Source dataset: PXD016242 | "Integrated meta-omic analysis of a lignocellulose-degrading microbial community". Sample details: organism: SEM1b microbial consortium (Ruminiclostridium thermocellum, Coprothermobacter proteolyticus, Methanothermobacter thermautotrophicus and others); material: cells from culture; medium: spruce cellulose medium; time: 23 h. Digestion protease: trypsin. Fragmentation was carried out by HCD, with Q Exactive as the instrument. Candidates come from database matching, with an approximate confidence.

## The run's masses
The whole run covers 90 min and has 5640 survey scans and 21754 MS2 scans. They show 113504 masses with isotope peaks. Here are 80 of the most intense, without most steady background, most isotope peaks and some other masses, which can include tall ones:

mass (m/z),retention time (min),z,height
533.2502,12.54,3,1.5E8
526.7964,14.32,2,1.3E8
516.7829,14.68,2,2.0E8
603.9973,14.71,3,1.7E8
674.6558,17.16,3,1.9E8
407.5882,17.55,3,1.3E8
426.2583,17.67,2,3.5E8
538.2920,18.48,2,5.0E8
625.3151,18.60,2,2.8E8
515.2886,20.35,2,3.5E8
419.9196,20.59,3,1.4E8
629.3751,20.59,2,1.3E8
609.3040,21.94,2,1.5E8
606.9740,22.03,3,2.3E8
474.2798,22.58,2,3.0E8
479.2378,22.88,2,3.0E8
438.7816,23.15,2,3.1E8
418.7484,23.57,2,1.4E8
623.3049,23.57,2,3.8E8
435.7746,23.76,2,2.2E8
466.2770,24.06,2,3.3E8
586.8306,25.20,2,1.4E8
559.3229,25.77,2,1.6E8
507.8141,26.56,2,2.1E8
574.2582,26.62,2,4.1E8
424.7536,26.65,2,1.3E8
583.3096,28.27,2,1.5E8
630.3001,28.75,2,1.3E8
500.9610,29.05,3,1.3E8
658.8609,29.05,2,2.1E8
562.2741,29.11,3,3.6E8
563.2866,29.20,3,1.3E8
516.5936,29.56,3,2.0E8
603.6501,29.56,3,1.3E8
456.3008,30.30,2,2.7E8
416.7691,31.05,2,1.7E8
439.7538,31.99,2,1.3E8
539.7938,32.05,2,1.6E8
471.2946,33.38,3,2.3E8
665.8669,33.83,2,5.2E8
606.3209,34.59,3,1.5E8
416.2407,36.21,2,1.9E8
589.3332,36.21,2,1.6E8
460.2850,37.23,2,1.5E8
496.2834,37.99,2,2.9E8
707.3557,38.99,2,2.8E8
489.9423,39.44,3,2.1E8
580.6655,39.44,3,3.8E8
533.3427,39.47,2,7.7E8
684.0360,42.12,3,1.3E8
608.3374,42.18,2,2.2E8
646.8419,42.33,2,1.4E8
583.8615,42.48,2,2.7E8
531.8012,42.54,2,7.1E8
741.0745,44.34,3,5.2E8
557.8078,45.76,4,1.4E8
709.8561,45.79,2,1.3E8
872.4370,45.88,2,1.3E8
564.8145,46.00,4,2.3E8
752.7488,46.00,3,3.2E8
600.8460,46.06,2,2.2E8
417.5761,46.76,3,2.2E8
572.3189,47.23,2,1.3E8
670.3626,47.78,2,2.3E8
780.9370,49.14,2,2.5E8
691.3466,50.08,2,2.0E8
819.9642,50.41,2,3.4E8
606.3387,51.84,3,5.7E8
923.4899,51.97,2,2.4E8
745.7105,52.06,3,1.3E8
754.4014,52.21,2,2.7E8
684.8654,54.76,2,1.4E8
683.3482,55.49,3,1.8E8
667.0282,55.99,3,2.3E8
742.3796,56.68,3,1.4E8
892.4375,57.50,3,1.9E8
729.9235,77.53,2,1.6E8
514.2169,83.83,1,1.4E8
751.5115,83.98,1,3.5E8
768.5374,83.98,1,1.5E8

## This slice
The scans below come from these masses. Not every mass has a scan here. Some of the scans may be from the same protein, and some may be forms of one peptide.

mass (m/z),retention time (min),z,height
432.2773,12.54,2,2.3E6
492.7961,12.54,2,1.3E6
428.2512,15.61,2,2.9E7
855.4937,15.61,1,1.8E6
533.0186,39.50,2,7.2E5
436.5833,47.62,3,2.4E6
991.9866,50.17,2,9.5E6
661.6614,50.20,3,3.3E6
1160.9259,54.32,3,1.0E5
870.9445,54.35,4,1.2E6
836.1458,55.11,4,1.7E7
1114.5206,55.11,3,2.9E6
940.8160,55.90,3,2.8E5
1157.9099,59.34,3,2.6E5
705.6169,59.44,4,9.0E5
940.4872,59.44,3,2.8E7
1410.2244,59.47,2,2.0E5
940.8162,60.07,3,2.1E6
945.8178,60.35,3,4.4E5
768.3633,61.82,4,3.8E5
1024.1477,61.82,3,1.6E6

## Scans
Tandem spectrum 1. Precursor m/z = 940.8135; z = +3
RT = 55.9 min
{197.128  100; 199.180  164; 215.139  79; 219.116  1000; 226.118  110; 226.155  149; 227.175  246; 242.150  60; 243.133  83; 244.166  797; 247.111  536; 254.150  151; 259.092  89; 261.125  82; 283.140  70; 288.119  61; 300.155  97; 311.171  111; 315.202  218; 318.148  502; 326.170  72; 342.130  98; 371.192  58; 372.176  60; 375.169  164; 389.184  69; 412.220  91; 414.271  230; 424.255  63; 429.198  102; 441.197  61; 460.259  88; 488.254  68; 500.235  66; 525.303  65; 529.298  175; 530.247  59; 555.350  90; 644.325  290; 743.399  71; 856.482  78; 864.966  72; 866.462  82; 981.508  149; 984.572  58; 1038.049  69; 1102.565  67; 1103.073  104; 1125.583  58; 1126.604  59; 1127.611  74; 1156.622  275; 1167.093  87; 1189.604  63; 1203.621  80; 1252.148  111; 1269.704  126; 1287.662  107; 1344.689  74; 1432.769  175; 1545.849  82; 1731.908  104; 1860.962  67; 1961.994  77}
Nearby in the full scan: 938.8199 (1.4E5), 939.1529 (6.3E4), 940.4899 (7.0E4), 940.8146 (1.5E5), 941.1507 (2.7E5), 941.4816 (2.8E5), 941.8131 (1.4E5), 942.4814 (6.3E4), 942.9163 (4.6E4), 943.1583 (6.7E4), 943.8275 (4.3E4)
Marked peaks: 244.166 (y2) | 315.202 (y3) | 414.271 (y4) | 529.298 (y5) | 644.325 (y6) | 743.399 (y7) | 856.482 (y8) | 984.572 (y9) | 1156.622 (y11) | 1269.704 (y12) | 1432.769 (y13) | 1545.849 (y14) | 1731.908 (y16) | 866.462 (y16++) | 1860.962 (y17) | 1961.994 (y18) | 981.508 (y18++) | 1038.049 (y19++) | 1102.565 (y20++) | 1167.093 (y21++) | 1252.148 (y23++) | 1287.662 (y24++) | 247.111 (b2) | 318.148 (b3) | 375.169 (b4) | 488.254 (b5) | 226.155 (y2-H2O) | 254.150 (b3-CH4SO) | 311.171 (b4-CH4SO) | 424.255 (b5-CH4SO) | 219.116 (a2) | 460.259 (a5) | 197.128 (int. IT-H2O) | 215.139 (int. IT) | 242.150 (int. AGL) | 243.133 (int. LE) | 259.092 (int. EE) | 288.119 (int. TEG) | 300.155 (int. GLE) | 371.192 (int. AGLE) | 372.176 (int. LEE) | 429.198 (int. GLEE) | 1103.073 (y20++ M+1)
ID: M[Oxidation]VAGLEEITEGELYIGDKLVN[Deamidated]DVAPK
Certainty: 0.99
From: ABC transporter related protein (Cthe_1862, A3DGK4, Acetivibrio thermocellus)

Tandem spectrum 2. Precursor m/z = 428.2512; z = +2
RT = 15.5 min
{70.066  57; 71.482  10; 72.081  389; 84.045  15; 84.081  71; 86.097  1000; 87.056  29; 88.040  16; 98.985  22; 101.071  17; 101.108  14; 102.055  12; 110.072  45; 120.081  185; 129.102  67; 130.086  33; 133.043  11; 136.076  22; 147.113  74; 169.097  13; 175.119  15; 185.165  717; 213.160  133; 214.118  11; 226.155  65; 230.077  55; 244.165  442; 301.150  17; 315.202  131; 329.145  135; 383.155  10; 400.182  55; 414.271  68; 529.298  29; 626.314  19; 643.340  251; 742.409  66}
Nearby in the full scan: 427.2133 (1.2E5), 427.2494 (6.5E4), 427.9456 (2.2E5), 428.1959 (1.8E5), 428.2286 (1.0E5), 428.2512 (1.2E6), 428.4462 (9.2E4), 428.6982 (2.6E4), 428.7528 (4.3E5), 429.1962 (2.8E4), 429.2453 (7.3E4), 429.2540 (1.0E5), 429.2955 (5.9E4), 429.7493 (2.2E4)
Against scan 1, this peptide measures about 1964.93 Da lighter. Shared peaks include that scan's y2, y3, y4 and y5.
Marked peaks: 147.113 (y1) | 244.165 (y2) | 315.202 (y3) | 414.271 (y4) | 529.298 (y5) | 643.340 (y6) | 742.409 (y7) | 213.160 (b2) | 129.102 (y1-H2O) | 130.086 (y1-NH3) | 226.155 (y2-H2O) | 626.314 (y6-NH3) | 185.165 (a2) | 169.097 (int. AP) | 214.118 (int. VN) | 230.077 (int. ND) | 329.145 (int. VND) | 400.182 (int. NDVA) | 70.066 (imm(P)) | 72.081 (imm(V)) | 84.081 (imm(K-NH3)) | 86.097 (imm(L/I)) | 87.056 (imm(N)) | 88.040 (imm(D)) | 101.108 (imm(K))
ID: LVNDVAPK
Certainty: 0.99
From: ABC transporter related protein (Cthe_1862, A3DGK4, Acetivibrio thermocellus)

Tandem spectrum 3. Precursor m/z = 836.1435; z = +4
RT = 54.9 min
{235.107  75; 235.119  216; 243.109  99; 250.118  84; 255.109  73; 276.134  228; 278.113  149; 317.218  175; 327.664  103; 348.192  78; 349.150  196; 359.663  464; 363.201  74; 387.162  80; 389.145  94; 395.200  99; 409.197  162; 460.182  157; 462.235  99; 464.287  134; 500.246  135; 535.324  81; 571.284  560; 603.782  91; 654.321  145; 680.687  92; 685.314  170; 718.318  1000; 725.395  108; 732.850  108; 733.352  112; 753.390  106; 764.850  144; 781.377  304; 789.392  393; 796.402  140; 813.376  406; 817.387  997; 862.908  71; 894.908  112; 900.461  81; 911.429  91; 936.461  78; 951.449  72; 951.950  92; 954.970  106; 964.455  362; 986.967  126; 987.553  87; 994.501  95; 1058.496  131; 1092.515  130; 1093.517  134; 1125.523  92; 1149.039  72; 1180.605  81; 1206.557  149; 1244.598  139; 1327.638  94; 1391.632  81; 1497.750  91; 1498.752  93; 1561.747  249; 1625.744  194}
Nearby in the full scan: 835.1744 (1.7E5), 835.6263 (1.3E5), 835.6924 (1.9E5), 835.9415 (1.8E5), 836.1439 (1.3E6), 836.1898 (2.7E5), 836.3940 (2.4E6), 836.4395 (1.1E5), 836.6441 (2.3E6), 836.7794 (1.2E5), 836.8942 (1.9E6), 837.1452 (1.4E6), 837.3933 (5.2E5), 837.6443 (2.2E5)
Marked peaks: 317.218 (y3) | 464.287 (y4) | 535.324 (y5) | 1391.632 (y12) | 764.850 (y13++) | 1625.744 (y14) | 813.376 (y14++) | 894.908 (y15++) | 951.449 (y16++) | 986.967 (y17++) | 1125.523 (y19++) | 387.162 (b3) | 500.246 (b4) | 571.284 (b5) | 718.318 (b6) | 359.663 (b6++) | 817.387 (b7) | 409.197 (b7++) | 964.455 (b8) | 1092.515 (b9) | 1206.557 (b10) | 603.782 (b10++) | 685.314 (b11++) | 255.109 (b2-NH3) | 654.321 (b6-CH4SO) | 753.390 (b7-CH4SO) | 900.461 (b8-CH4SO) | 789.392 (a7) | 936.461 (a8) | 235.107 (int. YA) | 235.119 (int. PH) | 243.109 (int. QN) | 250.118 (int. NY-CO) | 276.134 (int. FQ) | 278.113 (int. NY) | 348.192 (int. YAL) | 349.150 (int. NYA) | 462.235 (int. NYAL) | 951.950 (y16++ M+1) | 1093.517 (b9 M+1)
ID: DRDIAM[Oxidation]VFQNYALYPHMSVFDNM[Dioxidation]AFGLK
Certainty: 0.55
Other possibilities: DRDIAM[Oxidation]VFQNYALYPHM[Dioxidation]SVFDNMAFGLK (0.30)
From: ABC transporter related protein (Cthe_1862, A3DGK4, Acetivibrio thermocellus)

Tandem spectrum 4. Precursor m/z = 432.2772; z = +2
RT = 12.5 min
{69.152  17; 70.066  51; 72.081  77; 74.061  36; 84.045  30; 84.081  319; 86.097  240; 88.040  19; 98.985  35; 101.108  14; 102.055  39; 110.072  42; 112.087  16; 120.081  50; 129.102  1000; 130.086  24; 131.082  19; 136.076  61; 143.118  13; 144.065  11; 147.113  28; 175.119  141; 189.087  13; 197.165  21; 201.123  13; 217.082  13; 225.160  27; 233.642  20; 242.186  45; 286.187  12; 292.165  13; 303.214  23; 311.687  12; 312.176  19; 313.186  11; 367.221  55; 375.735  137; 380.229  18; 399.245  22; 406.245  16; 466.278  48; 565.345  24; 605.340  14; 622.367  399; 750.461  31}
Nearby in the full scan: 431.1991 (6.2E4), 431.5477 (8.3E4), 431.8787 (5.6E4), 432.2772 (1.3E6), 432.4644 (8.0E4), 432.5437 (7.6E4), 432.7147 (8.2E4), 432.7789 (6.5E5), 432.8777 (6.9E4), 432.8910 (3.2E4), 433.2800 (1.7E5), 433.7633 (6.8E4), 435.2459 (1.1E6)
Marked peaks: 175.119 (y1) | 303.214 (y2) | 466.278 (y3) | 565.345 (y4) | 622.367 (y5) | 311.687 (y5++) | 750.461 (y6) | 375.735 (y6++) | 242.186 (b2) | 286.187 (y2-NH3) | 605.340 (y5-NH3) | 367.221 (y6-NH3++) | 225.160 (b2-NH3) | 292.165 (int. YK) | 72.081 (imm(V)) | 84.081 (imm(K-NH3)) | 86.097 (imm(L/I)) | 101.108 (imm(K)) | 112.087 (imm(R-NH3)) | 136.076 (imm(Y))
ID: LKGVYKR
Certainty: 0.98
From: ABC transporter related protein (Cthe_1862, A3DGK4, Acetivibrio thermocellus)

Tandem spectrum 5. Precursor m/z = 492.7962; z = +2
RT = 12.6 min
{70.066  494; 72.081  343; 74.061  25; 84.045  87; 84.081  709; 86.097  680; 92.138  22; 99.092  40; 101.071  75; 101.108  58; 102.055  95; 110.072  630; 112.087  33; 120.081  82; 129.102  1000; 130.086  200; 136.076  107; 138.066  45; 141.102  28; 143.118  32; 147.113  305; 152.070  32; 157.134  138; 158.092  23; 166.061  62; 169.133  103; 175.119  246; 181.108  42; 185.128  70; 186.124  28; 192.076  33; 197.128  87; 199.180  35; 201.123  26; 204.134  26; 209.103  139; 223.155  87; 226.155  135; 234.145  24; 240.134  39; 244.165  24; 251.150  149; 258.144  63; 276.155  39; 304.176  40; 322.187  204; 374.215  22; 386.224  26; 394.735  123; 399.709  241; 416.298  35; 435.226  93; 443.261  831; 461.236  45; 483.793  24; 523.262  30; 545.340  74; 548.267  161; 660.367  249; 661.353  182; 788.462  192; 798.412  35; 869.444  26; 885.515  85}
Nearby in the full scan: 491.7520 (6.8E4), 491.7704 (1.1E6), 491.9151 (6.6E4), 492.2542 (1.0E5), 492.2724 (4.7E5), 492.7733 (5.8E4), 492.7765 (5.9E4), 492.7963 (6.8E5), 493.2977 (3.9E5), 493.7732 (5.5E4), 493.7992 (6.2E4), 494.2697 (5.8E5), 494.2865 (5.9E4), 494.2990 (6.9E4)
Marked peaks: 175.119 (y1) | 416.298 (y3) | 545.340 (y4) | 660.367 (y5) | 788.462 (y6) | 394.735 (y6++) | 885.515 (y7) | 443.261 (y7++) | 197.128 (b2) | 158.092 (y1-NH3) | 386.224 (y6-NH3++) | 169.133 (a2) | 483.793 (p-H2O++) | 70.066 (imm(P)) | 72.081 (imm(V)) | 84.045 (imm(E-H2O)) | 84.081 (imm(K-NH3)) | 86.097 (imm(L/I)) | 101.108 (imm(K)) | 102.055 (imm(E)) | 112.087 (imm(R-NH3))
ID: VPKDEIKR
Certainty: 0.99
From: ABC transporter related protein (Cthe_1862, A3DGK4, Acetivibrio thermocellus)

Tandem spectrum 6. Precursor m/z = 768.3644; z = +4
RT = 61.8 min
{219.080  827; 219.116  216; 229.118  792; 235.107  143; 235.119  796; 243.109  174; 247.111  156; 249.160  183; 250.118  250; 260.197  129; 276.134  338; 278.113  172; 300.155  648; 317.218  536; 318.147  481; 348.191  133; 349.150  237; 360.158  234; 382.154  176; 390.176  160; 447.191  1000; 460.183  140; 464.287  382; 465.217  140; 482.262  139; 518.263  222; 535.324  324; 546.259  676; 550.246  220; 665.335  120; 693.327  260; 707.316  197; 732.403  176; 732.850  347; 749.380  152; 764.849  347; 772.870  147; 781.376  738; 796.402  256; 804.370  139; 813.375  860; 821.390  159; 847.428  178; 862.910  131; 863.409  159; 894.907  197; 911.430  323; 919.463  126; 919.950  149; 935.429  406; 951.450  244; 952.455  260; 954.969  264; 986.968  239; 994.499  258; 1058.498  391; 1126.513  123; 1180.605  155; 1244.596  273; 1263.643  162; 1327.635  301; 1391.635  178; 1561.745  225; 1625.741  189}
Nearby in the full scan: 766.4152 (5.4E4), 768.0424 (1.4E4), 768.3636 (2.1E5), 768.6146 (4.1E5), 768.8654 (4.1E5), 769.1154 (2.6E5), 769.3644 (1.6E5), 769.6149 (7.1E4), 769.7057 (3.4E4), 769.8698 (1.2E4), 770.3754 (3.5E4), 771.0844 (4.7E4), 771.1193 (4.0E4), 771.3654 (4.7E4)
Marked peaks: 260.197 (y2) | 317.218 (y3) | 464.287 (y4) | 535.324 (y5) | 1391.635 (y12) | 764.849 (y13++) | 1625.741 (y14) | 813.375 (y14++) | 894.907 (y15++) | 951.450 (y16++) | 986.968 (y17++) | 229.118 (b2) | 300.155 (b3) | 447.191 (b4) | 546.259 (b5) | 693.327 (b6) | 821.390 (b7) | 935.429 (b8) | 482.262 (b5-CH4SO) | 518.263 (a5) | 665.335 (a6) | 219.080 (int. AM[Oxidation]) | 219.116 (int. M[Oxidation]V-CO) | 235.107 (int. YA) | 235.119 (int. PH) | 243.109 (int. QN) | 247.111 (int. M[Oxidation]V) | 250.118 (int. NY-CO) | 276.134 (int. FQ) | 278.113 (int. NY) | 318.147 (int. AM[Oxidation]V) | 348.191 (int. YAL) | 349.150 (int. NYA) | 390.176 (int. FQN) | 465.217 (int. AM[Oxidation]VF)
ID: DIAM[Oxidation]VFQNYALYPHMSVFDNM[Dioxidation]AFGLK
Certainty: 0.65
Other possibilities: DIAM[Oxidation]VFQNYALYPHM[Dioxidation]SVFDNMAFGLK (0.20)
From: ABC transporter related protein (Cthe_1862, A3DGK4, Acetivibrio thermocellus)

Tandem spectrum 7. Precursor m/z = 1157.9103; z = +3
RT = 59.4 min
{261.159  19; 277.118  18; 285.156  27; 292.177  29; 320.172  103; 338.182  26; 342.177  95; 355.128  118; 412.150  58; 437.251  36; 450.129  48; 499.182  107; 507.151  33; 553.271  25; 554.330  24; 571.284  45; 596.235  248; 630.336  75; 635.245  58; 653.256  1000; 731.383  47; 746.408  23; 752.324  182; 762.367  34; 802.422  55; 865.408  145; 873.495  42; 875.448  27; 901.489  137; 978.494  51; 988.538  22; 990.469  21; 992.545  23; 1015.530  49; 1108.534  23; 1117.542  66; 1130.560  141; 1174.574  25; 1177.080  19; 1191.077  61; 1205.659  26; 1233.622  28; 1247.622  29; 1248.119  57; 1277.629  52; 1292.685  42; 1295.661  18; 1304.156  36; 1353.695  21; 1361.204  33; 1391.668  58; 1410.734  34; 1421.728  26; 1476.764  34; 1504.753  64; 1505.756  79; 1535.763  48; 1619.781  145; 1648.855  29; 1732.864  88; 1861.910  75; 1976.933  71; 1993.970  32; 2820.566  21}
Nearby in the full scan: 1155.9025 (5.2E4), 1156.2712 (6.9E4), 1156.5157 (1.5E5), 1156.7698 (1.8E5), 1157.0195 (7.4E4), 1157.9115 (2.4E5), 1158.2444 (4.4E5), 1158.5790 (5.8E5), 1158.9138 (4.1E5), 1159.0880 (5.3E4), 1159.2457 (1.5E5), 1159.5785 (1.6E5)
Marked peaks: 355.128 (y3) | 412.150 (y4) | 499.182 (y5) | 596.235 (y6) | 653.256 (y7) | 752.324 (y8) | 865.408 (y9) | 978.494 (y10) | 320.172 (b2) | 630.336 (b6) | 731.383 (b7) | 802.422 (b8) | 901.489 (b9) | 1015.530 (b10) | 1130.560 (b11) | 1277.629 (b12) | 1391.668 (b13) | 1504.753 (b14) | 1619.781 (b15) | 1732.864 (b16) | 1861.910 (b17) | 1976.933 (b18) | 1117.542 (b20++) | 1191.077 (b21++) | 1247.622 (b22++) | 1304.156 (b23++) | 635.245 (y7-H2O) | 1108.534 (b20-H2O++) | 292.177 (a2) | 873.495 (a9) | 1476.764 (a14) | 261.159 (int. FI) | 277.118 (int. EF) | 285.156 (int. AVN) | 450.129 (int. PSGC[Trioxidation]G) | 1248.119 (b22++ M+1) | 1505.756 (b14 M+1)
ID: RYPGGVTAVNDFNLDIEDKEFIILVGPSGC[Trioxidation]GK
Certainty: 0.90
From: ABC transporter related protein (Cthe_1862, A3DGK4, Acetivibrio thermocellus)

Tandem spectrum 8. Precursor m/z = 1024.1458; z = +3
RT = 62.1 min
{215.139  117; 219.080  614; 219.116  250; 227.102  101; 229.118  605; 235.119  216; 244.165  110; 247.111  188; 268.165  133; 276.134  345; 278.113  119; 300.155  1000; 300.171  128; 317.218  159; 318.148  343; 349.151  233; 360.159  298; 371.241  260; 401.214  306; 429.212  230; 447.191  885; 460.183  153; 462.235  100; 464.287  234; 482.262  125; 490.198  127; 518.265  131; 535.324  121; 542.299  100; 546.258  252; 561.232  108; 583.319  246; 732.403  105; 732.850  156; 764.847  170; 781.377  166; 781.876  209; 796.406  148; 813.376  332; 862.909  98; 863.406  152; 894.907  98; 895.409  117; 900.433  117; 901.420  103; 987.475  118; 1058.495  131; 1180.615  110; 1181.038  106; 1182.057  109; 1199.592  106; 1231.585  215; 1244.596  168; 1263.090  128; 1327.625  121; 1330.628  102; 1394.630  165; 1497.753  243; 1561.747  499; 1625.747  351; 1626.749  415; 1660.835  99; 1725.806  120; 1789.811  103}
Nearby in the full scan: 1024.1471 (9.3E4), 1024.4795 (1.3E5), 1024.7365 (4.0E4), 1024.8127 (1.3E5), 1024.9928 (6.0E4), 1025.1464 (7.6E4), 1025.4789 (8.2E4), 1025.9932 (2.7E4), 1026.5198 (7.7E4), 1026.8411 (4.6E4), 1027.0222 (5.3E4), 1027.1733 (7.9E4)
Marked peaks: 317.218 (y3) | 464.287 (y4) | 535.324 (y5) | 268.165 (y5++) | 764.847 (y13++) | 1625.747 (y14) | 813.376 (y14++) | 894.907 (y15++) | 1263.090 (y21++) | 229.118 (b2) | 300.155 (b3) | 447.191 (b4) | 546.258 (b5) | 1181.038 (y20-NH3++) | 482.262 (b5-CH4SO) | 518.265 (a5) | 276.134 (int. AFG) | 318.148 (int. AM[Oxidation]V) | 349.151 (int. NYA) | 462.235 (int. NYAL) | 895.409 (y15++ M+1) | 1626.749 (y14 M+1)
ID: DIAM[Oxidation]VFQNYALYPHM[Dioxidation]SVFDNMAFGLK
Certainty: 0.25
Other possibilities: DIAM[Oxidation]VFQNYALYPHMSVFDNM[Dioxidation]AFGLK (0.15)
From: ABC transporter related protein (Cthe_1862, A3DGK4, Acetivibrio thermocellus), if the peptide is right

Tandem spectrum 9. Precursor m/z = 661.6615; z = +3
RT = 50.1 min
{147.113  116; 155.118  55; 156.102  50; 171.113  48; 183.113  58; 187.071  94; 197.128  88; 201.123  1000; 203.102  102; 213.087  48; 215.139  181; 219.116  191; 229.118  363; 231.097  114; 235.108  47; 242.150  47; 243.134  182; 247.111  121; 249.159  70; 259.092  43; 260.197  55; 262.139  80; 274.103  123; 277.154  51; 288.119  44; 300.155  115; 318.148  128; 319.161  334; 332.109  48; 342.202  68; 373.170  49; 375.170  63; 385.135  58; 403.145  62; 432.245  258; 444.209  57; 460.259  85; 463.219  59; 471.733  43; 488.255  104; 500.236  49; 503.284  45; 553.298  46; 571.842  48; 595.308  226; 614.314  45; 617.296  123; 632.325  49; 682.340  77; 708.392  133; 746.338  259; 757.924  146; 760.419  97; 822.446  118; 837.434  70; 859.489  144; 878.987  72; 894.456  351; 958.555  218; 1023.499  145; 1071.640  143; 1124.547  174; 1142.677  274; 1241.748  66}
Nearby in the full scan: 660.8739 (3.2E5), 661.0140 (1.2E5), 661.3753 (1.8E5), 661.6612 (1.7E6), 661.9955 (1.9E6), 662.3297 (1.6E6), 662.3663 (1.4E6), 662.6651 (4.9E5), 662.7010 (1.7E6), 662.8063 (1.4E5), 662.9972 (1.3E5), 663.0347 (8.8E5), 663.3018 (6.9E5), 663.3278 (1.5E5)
Against scan 1, the neutral mass is about 837.46 Da lighter. Shared peaks include scan 1's b2, b3, b4 and b5. Moved by the same mass: scan 1's y9 to 147.113 (y1 here), y11 to 319.161 (y3 here), y12 to 432.245 (y4 here), y13 to 595.308 (y5 here), y14 to 708.392 (y6 here).
Marked peaks: 147.113 (y1) | 262.139 (y2) | 319.161 (y3) | 432.245 (y4) | 595.308 (y5) | 708.392 (y6) | 837.434 (y7) | 894.456 (y8) | 1023.499 (y9) | 1124.547 (y10) | 247.111 (b2) | 318.148 (b3) | 375.170 (b4) | 488.255 (b5) | 617.296 (b6) | 746.338 (b7) | 183.113 (b2-CH4SO) | 553.298 (b6-CH4SO) | 682.340 (b7-CH4SO) | 219.116 (a2) | 460.259 (a5) | 242.150 (int. AGL) | 288.119 (int. TEG) | 300.155 (int. GLE) | 463.219 (int. GELY)
ID: M[Oxidation]VAGLEEITEGELYIGDK
Certainty: 0.99
From: ABC transporter related protein (Cthe_1862, A3DGK4, Acetivibrio thermocellus)
Probably mixed in: DILESDAVAIVVKENELK/3 at m/z 662.37, with 229.118 (b2) | 260.197 (y2) | 342.202 (b3) | 503.284 (y4) | 632.325 (y5) | 760.419 (y6) | 859.489 (y7) | 958.555 (y8) | 1071.640 (y9) | 1142.677 (y10) | 1241.748 (y11)

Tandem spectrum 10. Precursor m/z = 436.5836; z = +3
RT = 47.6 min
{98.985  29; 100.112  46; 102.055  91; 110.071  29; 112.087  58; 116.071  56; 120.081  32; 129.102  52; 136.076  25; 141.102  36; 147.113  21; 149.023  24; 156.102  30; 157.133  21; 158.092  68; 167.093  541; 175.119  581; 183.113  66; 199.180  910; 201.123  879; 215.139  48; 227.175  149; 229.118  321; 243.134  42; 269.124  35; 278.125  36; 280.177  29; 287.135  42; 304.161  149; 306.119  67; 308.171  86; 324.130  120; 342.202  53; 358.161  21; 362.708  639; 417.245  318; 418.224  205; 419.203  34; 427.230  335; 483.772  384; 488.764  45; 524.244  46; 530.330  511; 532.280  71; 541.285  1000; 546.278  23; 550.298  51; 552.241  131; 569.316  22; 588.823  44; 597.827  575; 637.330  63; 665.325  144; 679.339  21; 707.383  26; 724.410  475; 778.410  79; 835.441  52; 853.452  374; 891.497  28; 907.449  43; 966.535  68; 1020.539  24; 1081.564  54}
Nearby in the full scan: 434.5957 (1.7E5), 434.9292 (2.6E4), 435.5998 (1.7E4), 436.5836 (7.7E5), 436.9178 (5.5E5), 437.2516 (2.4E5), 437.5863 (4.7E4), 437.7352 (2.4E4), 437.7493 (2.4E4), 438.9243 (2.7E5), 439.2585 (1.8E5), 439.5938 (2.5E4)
Marked peaks: 175.119 (y1) | 304.161 (y2) | 417.245 (y3) | 530.330 (y4) | 724.410 (y5) | 362.708 (y5++) | 853.452 (y6) | 427.230 (y6++) | 966.535 (y7) | 483.772 (y7++) | 1081.564 (y8) | 541.285 (y8++) | 597.827 (y9++) | 227.175 (b2) | 342.202 (b3) | 778.410 (b6) | 891.497 (b7) | 158.092 (y1-NH3) | 287.135 (y2-NH3) | 707.383 (y5-NH3) | 835.441 (y6-H2O) | 418.224 (y6-H2O++) | 532.280 (y8-H2O++) | 588.823 (y9-H2O++) | 199.180 (a2) | 201.123 (int. LD-CO) | 215.139 (int. IE-CO) | 229.118 (int. LD) | 243.134 (int. IE) | 280.177 (int. H[Carbamidomethyl]L-CO) | 306.119 (int. EH[Carbamidomethyl]-H2O) | 308.171 (int. H[Carbamidomethyl]L) | 324.130 (int. EH[Carbamidomethyl]) | 358.161 (int. DIE) | 550.298 (int. IEH[Carbamidomethyl]L) | 552.241 (int. DIEH[Carbamidomethyl]) | 102.055 (imm(E)) | 110.071 (imm(H)) | 112.087 (imm(R-NH3))
ID: ILDIEH[Carbamidomethyl]LLER
Certainty: 0.75
From: ABC transporter related protein (Cthe_1862, A3DGK4, Acetivibrio thermocellus), if the peptide is right

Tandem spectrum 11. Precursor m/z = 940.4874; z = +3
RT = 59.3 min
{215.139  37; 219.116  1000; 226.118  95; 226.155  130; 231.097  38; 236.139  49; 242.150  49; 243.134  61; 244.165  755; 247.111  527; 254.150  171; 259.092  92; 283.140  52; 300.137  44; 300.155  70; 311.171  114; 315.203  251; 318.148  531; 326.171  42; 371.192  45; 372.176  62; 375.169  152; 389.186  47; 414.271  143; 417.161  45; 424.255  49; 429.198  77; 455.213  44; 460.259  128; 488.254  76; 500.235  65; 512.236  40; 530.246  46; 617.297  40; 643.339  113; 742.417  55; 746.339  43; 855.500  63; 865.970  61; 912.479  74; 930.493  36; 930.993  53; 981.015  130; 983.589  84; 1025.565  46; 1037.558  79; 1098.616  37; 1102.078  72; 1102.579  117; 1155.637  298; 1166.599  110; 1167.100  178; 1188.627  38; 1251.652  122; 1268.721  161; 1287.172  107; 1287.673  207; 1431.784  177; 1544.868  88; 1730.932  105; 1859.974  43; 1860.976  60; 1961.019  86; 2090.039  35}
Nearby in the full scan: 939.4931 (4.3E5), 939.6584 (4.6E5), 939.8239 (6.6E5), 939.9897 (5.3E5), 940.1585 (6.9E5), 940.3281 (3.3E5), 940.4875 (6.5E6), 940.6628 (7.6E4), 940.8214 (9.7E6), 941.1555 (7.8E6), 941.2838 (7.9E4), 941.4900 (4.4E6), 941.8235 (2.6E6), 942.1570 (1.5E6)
Relative to scan 1, this peptide measures about 0.98 Da lighter. Recurring here: that scan's b2, b3, b4, b5, y2, y3 and y4. Moved by the same mass: that scan's y6 to 643.339, y8 to 855.500, y9 to 983.589, y11 to 1155.637, y12 to 1268.721.
Marked peaks: 244.165 (y2) | 315.203 (y3) | 414.271 (y4) | 643.339 (y6) | 855.500 (y8) | 983.589 (y9) | 1098.616 (y10) | 1155.637 (y11) | 1268.721 (y12) | 1431.784 (y13) | 1544.868 (y14) | 1730.932 (y16) | 865.970 (y16++) | 1859.974 (y17) | 930.493 (y17++) | 1961.019 (y18) | 981.015 (y18++) | 1037.558 (y19++) | 1102.078 (y20++) | 1166.599 (y21++) | 1251.652 (y23++) | 1287.172 (y24++) | 247.111 (b2) | 318.148 (b3) | 375.169 (b4) | 488.254 (b5) | 617.297 (b6) | 746.339 (b7) | 226.155 (y2-H2O) | 254.150 (b3-CH4SO) | 300.137 (b3-H2O) | 311.171 (b4-CH4SO) | 424.255 (b5-CH4SO) | 219.116 (a2) | 460.259 (a5) | 215.139 (int. IT) | 231.097 (int. TE) | 242.150 (int. AGL) | 243.134 (int. LE) | 259.092 (int. EE) | 300.155 (int. GLE) | 371.192 (int. AGLE) | 372.176 (int. LEE) | 417.161 (int. TEGE) | 429.198 (int. GLEE) | 930.993 (y17++ M+1) | 1102.579 (y20++ M+1) | 1167.100 (y21++ M+1) | 1287.673 (y24++ M+1) | 1860.976 (y17 M+1)
ID: M[Oxidation]VAGLEEITEGELYIGDKLVNDVAPK
Certainty: 0.99
From: ABC transporter related protein (Cthe_1862, A3DGK4, Acetivibrio thermocellus)

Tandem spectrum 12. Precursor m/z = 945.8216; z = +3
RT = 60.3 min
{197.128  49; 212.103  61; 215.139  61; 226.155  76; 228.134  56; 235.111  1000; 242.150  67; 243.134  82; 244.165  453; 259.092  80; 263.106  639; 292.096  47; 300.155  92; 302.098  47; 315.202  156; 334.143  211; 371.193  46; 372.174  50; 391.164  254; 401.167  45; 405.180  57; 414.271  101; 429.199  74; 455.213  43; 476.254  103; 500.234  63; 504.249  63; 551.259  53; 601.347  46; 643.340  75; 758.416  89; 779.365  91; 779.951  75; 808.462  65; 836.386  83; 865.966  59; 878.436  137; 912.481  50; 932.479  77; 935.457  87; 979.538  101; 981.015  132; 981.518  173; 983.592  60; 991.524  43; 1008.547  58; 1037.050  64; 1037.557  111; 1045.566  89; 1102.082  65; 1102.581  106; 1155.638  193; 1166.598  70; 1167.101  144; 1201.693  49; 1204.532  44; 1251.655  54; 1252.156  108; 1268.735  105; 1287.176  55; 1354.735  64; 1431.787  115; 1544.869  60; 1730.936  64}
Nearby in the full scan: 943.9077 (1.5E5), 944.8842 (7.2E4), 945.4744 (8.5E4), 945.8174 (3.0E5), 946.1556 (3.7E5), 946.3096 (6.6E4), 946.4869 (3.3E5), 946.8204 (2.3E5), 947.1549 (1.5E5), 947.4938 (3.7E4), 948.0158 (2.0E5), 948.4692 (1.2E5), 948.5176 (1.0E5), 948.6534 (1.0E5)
Compared with scan 11, this peptide measures about 16.00 Da heavier. The peaks in common include that scan's y16, y16++, y18++, y19++, y20++, y21++, y23++ and y24++. Moved by the same mass: that scan's b2 to 263.106, b3 to 334.143, b4 to 391.164, b5 to 504.249.
Marked peaks: 244.165 (y2) | 315.202 (y3) | 414.271 (y4) | 643.340 (y6) | 983.592 (y9) | 1155.638 (y11) | 1431.787 (y13) | 1544.869 (y14) | 1730.936 (y16) | 865.966 (y16++) | 981.015 (y18++) | 1037.557 (y19++) | 1102.082 (y20++) | 1166.598 (y21++) | 1251.655 (y23++) | 1287.176 (y24++) | 263.106 (b2) | 334.143 (b3) | 391.164 (b4) | 504.249 (b5) | 226.155 (y2-H2O) | 235.111 (a2) | 476.254 (a5) | 197.128 (int. IT-H2O) | 215.139 (int. IT) | 228.134 (int. VAG) | 242.150 (int. AGL) | 243.134 (int. LE) | 259.092 (int. EE) | 300.155 (int. GLE) | 371.193 (int. AGLE) | 372.174 (int. LEE) | 429.199 (int. GLEE) | 981.518 (y18++ M+1) | 1102.581 (y20++ M+1) | 1167.101 (y21++ M+1) | 1252.156 (y23++ M+1)
ID: M[Dioxidation]VAGLEEITEGELYIGDKLVNDVAPK
Certainty: 0.90
From: ABC transporter related protein (Cthe_1862, A3DGK4, Acetivibrio thermocellus)

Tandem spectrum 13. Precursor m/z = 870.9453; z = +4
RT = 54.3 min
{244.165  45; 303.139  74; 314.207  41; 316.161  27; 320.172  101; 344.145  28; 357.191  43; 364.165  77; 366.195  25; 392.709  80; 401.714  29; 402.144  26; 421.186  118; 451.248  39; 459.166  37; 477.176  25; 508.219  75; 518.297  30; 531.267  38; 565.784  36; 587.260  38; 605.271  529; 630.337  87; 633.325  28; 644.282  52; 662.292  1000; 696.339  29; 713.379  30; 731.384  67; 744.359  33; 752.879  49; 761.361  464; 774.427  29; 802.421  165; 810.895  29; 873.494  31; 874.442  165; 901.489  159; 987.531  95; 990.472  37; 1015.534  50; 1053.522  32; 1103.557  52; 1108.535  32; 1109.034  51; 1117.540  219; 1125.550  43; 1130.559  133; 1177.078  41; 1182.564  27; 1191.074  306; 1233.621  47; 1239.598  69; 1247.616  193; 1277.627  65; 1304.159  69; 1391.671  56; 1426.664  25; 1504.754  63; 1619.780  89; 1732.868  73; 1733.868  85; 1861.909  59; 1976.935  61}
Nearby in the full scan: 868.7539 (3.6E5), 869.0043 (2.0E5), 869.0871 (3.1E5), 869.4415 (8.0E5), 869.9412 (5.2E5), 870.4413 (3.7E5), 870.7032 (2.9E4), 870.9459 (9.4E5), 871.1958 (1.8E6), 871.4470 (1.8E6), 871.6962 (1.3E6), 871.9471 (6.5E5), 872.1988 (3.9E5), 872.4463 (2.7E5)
Against scan 7, the neutral mass is about 9.04 Da heavier. Shared peaks include scan 7's b15, b16, b17, b18, b20++, b21++, b22++ and b23++. Shifted by that mass: scan 7's y3 to 364.165, y4 to 421.186, y5 to 508.219, y6 to 605.271, y7 to 662.292.
Marked peaks: 364.165 (y3) | 421.186 (y4) | 508.219 (y5) | 605.271 (y6) | 303.139 (y6++) | 662.292 (y7) | 761.361 (y8) | 874.442 (y9) | 987.531 (y10) | 1233.621 (y22++) | 320.172 (b2) | 531.267 (b5) | 630.337 (b6) | 731.384 (b7) | 366.195 (b7++) | 802.421 (b8) | 401.714 (b8++) | 901.489 (b9) | 451.248 (b9++) | 1015.534 (b10) | 1130.559 (b11) | 565.784 (b11++) | 1277.627 (b12) | 1391.671 (b13) | 696.339 (b13++) | 1504.754 (b14) | 752.879 (b14++) | 1619.780 (b15) | 1732.868 (b16) | 1861.909 (b17) | 1976.935 (b18) | 1117.540 (b20++) | 1191.074 (b21++) | 1247.616 (b22++) | 1304.159 (b23++) | 587.260 (y6-H2O) | 644.282 (y7-H2O) | 713.379 (b7-H2O) | 357.191 (b7-H2O++) | 392.709 (b8-H2O++) | 1108.535 (b20-H2O++) | 1109.034 (b20-NH3++) | 1182.564 (b21-NH3++) | 774.427 (a8) | 873.494 (a9) | 402.144 (int. PSGC[Carbamidomethyl]) | 459.166 (int. PSGC[Carbamidomethyl]G) | 518.297 (int. KEFI) | 1733.868 (b16 M+1)
ID: RYPGGVTAVNDFNLDIEDKEFIILVGPSGC[Carbamidomethyl]GK
Certainty: 0.99
From: ABC transporter related protein (Cthe_1862, A3DGK4, Acetivibrio thermocellus)

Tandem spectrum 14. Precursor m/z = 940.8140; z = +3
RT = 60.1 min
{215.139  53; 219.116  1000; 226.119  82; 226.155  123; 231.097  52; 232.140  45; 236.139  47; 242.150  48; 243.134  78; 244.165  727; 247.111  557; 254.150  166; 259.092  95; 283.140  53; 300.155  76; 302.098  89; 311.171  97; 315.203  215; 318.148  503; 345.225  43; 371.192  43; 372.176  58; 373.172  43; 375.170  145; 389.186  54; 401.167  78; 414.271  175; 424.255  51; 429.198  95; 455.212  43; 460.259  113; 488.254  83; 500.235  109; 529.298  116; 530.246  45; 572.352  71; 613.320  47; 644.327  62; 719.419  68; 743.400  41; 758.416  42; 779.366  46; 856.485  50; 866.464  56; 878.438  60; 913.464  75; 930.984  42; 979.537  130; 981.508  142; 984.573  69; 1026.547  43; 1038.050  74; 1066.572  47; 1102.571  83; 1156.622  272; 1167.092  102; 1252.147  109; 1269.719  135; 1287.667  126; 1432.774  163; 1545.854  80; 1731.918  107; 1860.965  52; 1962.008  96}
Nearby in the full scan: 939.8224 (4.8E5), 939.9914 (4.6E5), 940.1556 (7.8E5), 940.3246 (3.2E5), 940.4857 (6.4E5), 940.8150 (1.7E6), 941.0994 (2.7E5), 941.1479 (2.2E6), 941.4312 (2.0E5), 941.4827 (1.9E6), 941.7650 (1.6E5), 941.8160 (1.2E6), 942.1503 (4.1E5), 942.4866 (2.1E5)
Same precursor as scan 1, but 4 min later. Recurring here: scan 1's y17, y18, y18++, y19++, y20++, y21++, y23++ and y24++.
Marked peaks: 244.165 (y2) | 315.203 (y3) | 414.271 (y4) | 529.298 (y5) | 644.327 (y6) | 743.400 (y7) | 856.485 (y8) | 984.573 (y9) | 1156.622 (y11) | 1432.774 (y13) | 1545.854 (y14) | 1731.918 (y16) | 866.464 (y16++) | 1860.965 (y17) | 930.984 (y17++) | 1962.008 (y18) | 981.508 (y18++) | 1038.050 (y19++) | 1102.571 (y20++) | 1167.092 (y21++) | 1252.147 (y23++) | 1287.667 (y24++) | 247.111 (b2) | 318.148 (b3) | 375.170 (b4) | 488.254 (b5) | 226.155 (y2-H2O) | 254.150 (b3-CH4SO) | 311.171 (b4-CH4SO) | 424.255 (b5-CH4SO) | 219.116 (a2) | 460.259 (a5) | 215.139 (int. IT) | 231.097 (int. TE) | 242.150 (int. AGL) | 243.134 (int. LE) | 259.092 (int. EE) | 300.155 (int. GLE) | 371.192 (int. AGLE) | 372.176 (int. LEE) | 401.167 (int. N[Deamidated]DVA) | 429.198 (int. GLEE)
ID: M[Oxidation]VAGLEEITEGELYIGDKLVN[Deamidated]DVAPK
Certainty: 0.99
From: ABC transporter related protein (Cthe_1862, A3DGK4, Acetivibrio thermocellus)

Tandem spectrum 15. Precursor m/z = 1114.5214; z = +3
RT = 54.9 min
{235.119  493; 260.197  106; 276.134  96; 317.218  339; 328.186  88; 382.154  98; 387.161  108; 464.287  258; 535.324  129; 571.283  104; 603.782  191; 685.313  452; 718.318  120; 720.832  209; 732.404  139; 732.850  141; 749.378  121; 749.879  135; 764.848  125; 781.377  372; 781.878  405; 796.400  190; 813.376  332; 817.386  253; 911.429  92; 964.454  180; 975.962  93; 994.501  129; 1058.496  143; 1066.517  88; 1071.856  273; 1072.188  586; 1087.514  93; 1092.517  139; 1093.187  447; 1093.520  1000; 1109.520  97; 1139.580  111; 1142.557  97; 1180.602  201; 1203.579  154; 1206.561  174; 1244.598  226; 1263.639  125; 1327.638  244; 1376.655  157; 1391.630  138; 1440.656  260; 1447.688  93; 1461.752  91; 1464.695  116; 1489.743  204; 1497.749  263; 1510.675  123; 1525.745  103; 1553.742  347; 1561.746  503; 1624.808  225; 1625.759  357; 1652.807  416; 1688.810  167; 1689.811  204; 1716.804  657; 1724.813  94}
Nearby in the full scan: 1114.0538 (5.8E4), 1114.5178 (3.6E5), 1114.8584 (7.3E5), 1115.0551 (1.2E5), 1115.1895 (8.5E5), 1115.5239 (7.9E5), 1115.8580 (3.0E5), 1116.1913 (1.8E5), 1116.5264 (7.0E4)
Marked peaks: 260.197 (y2) | 317.218 (y3) | 464.287 (y4) | 535.324 (y5) | 1391.630 (y12) | 764.848 (y13++) | 813.376 (y14++) | 387.161 (b3) | 571.283 (b5) | 718.318 (b6) | 817.386 (b7) | 964.454 (b8) | 1092.517 (b9) | 1206.561 (b10) | 603.782 (b10++) | 685.313 (b11++) | 1440.656 (b12) | 720.832 (b12++) | 1553.742 (b13) | 1716.804 (b14) | 975.962 (b16++) | 1510.675 (y13-H2O) | 1142.557 (b10-CH4SO) | 1376.655 (b12-CH4SO) | 1489.743 (b13-CH4SO) | 1652.807 (b14-CH4SO) | 1525.745 (a13) | 1688.810 (a14) | 1093.187 (p-CH4SO+++) | 276.134 (int. AFG) | 1093.520 (p-CH4SO+++ M+1) | 1689.811 (a14 M+1)
ID: DRDIAM[Oxidation]VFQNYALYPHMSVFDNM[Dioxidation]AFGLK
Certainty: 0.45
Other possibilities: DRDIAM[Oxidation]VFQNYALYPHM[Dioxidation]SVFDNMAFGLK (0.40)
From: ABC transporter related protein (Cthe_1862, A3DGK4, Acetivibrio thermocellus)

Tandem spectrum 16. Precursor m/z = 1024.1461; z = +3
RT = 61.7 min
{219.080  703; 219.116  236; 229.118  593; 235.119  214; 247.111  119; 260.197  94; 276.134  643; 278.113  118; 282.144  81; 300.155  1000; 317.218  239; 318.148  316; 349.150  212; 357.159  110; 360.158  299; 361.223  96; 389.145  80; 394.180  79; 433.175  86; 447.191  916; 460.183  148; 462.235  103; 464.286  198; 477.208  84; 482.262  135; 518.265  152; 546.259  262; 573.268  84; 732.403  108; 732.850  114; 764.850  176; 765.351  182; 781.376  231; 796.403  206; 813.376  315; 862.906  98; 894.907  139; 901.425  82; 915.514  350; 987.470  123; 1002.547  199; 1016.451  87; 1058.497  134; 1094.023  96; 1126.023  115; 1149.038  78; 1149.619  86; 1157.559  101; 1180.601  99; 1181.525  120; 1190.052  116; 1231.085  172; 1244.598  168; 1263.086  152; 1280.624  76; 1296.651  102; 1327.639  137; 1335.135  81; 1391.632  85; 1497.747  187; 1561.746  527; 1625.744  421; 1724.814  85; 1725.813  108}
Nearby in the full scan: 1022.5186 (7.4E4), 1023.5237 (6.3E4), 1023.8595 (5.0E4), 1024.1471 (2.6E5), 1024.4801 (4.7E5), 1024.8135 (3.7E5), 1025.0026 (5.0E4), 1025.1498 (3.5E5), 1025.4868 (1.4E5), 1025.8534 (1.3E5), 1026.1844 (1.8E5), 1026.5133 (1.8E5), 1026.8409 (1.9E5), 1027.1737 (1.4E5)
Marked peaks: 260.197 (y2) | 317.218 (y3) | 464.286 (y4) | 1391.632 (y12) | 764.850 (y13++) | 1625.744 (y14) | 813.376 (y14++) | 894.907 (y15++) | 1263.086 (y21++) | 229.118 (b2) | 300.155 (b3) | 447.191 (b4) | 546.259 (b5) | 282.144 (b3-H2O) | 482.262 (b5-CH4SO) | 518.265 (a5) | 276.134 (int. AFG) | 318.148 (int. AM[Oxidation]V) | 349.150 (int. NYA) | 394.180 (int. M[Oxidation]VF) | 462.235 (int. NYAL) | 477.208 (int. QNYA) | 765.351 (y13++ M+1)
ID: DIAM[Oxidation]VFQNYALYPHMSVFDNM[Dioxidation]AFGLK
Certainty: 0.20
Other possibilities: DIAM[Oxidation]VFQNYALYPHM[Dioxidation]SVFDNMAFGLK (0.15)
From: ABC transporter related protein (Cthe_1862, A3DGK4, Acetivibrio thermocellus), if the peptide is right

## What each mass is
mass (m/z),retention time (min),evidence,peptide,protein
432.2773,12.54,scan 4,LKGVYKR,ABC transporter related protein (A3DGK4)
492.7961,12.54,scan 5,VPKDEIKR,ABC transporter related protein (A3DGK4)
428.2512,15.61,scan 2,LVNDVAPK,ABC transporter related protein (A3DGK4)
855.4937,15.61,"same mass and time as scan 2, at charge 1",LVNDVAPK,ABC transporter related protein (A3DGK4)
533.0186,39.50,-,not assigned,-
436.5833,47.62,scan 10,ILDIEH[Carbamidomethyl]LLER (uncertain),"ABC transporter related protein (A3DGK4), if the peptide is right"
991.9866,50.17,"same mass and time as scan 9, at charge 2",M[Oxidation]VAGLEEITEGELYIGDK,ABC transporter related protein (A3DGK4)
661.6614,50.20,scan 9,M[Oxidation]VAGLEEITEGELYIGDK,ABC transporter related protein (A3DGK4)
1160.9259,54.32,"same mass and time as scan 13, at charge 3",RYPGGVTAVNDFNLDIEDKEFIILVGPSGC[Carbamidomethyl]GK,ABC transporter related protein (A3DGK4)
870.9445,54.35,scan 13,RYPGGVTAVNDFNLDIEDKEFIILVGPSGC[Carbamidomethyl]GK,ABC transporter related protein (A3DGK4)
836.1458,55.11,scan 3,DRDIAM[Oxidation]VFQNYALYPHMSVFDNM[Dioxidation]AFGLK (site uncertain),ABC transporter related protein (A3DGK4)
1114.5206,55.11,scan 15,DRDIAM[Oxidation]VFQNYALYPHMSVFDNM[Dioxidation]AFGLK (site uncertain),ABC transporter related protein (A3DGK4)
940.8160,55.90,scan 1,M[Oxidation]VAGLEEITEGELYIGDKLVN[Deamidated]DVAPK,ABC transporter related protein (A3DGK4)
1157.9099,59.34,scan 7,RYPGGVTAVNDFNLDIEDKEFIILVGPSGC[Trioxidation]GK,ABC transporter related protein (A3DGK4)
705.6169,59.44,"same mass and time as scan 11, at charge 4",M[Oxidation]VAGLEEITEGELYIGDKLVNDVAPK,ABC transporter related protein (A3DGK4)
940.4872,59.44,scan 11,M[Oxidation]VAGLEEITEGELYIGDKLVNDVAPK,ABC transporter related protein (A3DGK4)
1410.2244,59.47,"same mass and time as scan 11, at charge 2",M[Oxidation]VAGLEEITEGELYIGDKLVNDVAPK,ABC transporter related protein (A3DGK4)
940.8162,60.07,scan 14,M[Oxidation]VAGLEEITEGELYIGDKLVN[Deamidated]DVAPK,ABC transporter related protein (A3DGK4)
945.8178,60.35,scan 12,M[Dioxidation]VAGLEEITEGELYIGDKLVNDVAPK,ABC transporter related protein (A3DGK4)
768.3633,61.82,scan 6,DIAM[Oxidation]VFQNYALYPHMSVFDNM[Dioxidation]AFGLK (site uncertain),ABC transporter related protein (A3DGK4)
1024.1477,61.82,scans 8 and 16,DIAM[Oxidation]VFQNYALYPHM[Dioxidation]SVFDNMAFGLK (only a guess),"ABC transporter related protein (A3DGK4), if the peptide is right"

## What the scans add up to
- Scans 1, 2, 3, 4, 5, 6, 7, 9, 11, 12, 13, 14 and 15: 8 peptides of ABC transporter related protein (Cthe_1862, A3DGK4, Acetivibrio thermocellus). These scans cover residues 6-43, 49-102 and 106-113 of its 370 residues. Scans 8, 10 and 16 may belong here too.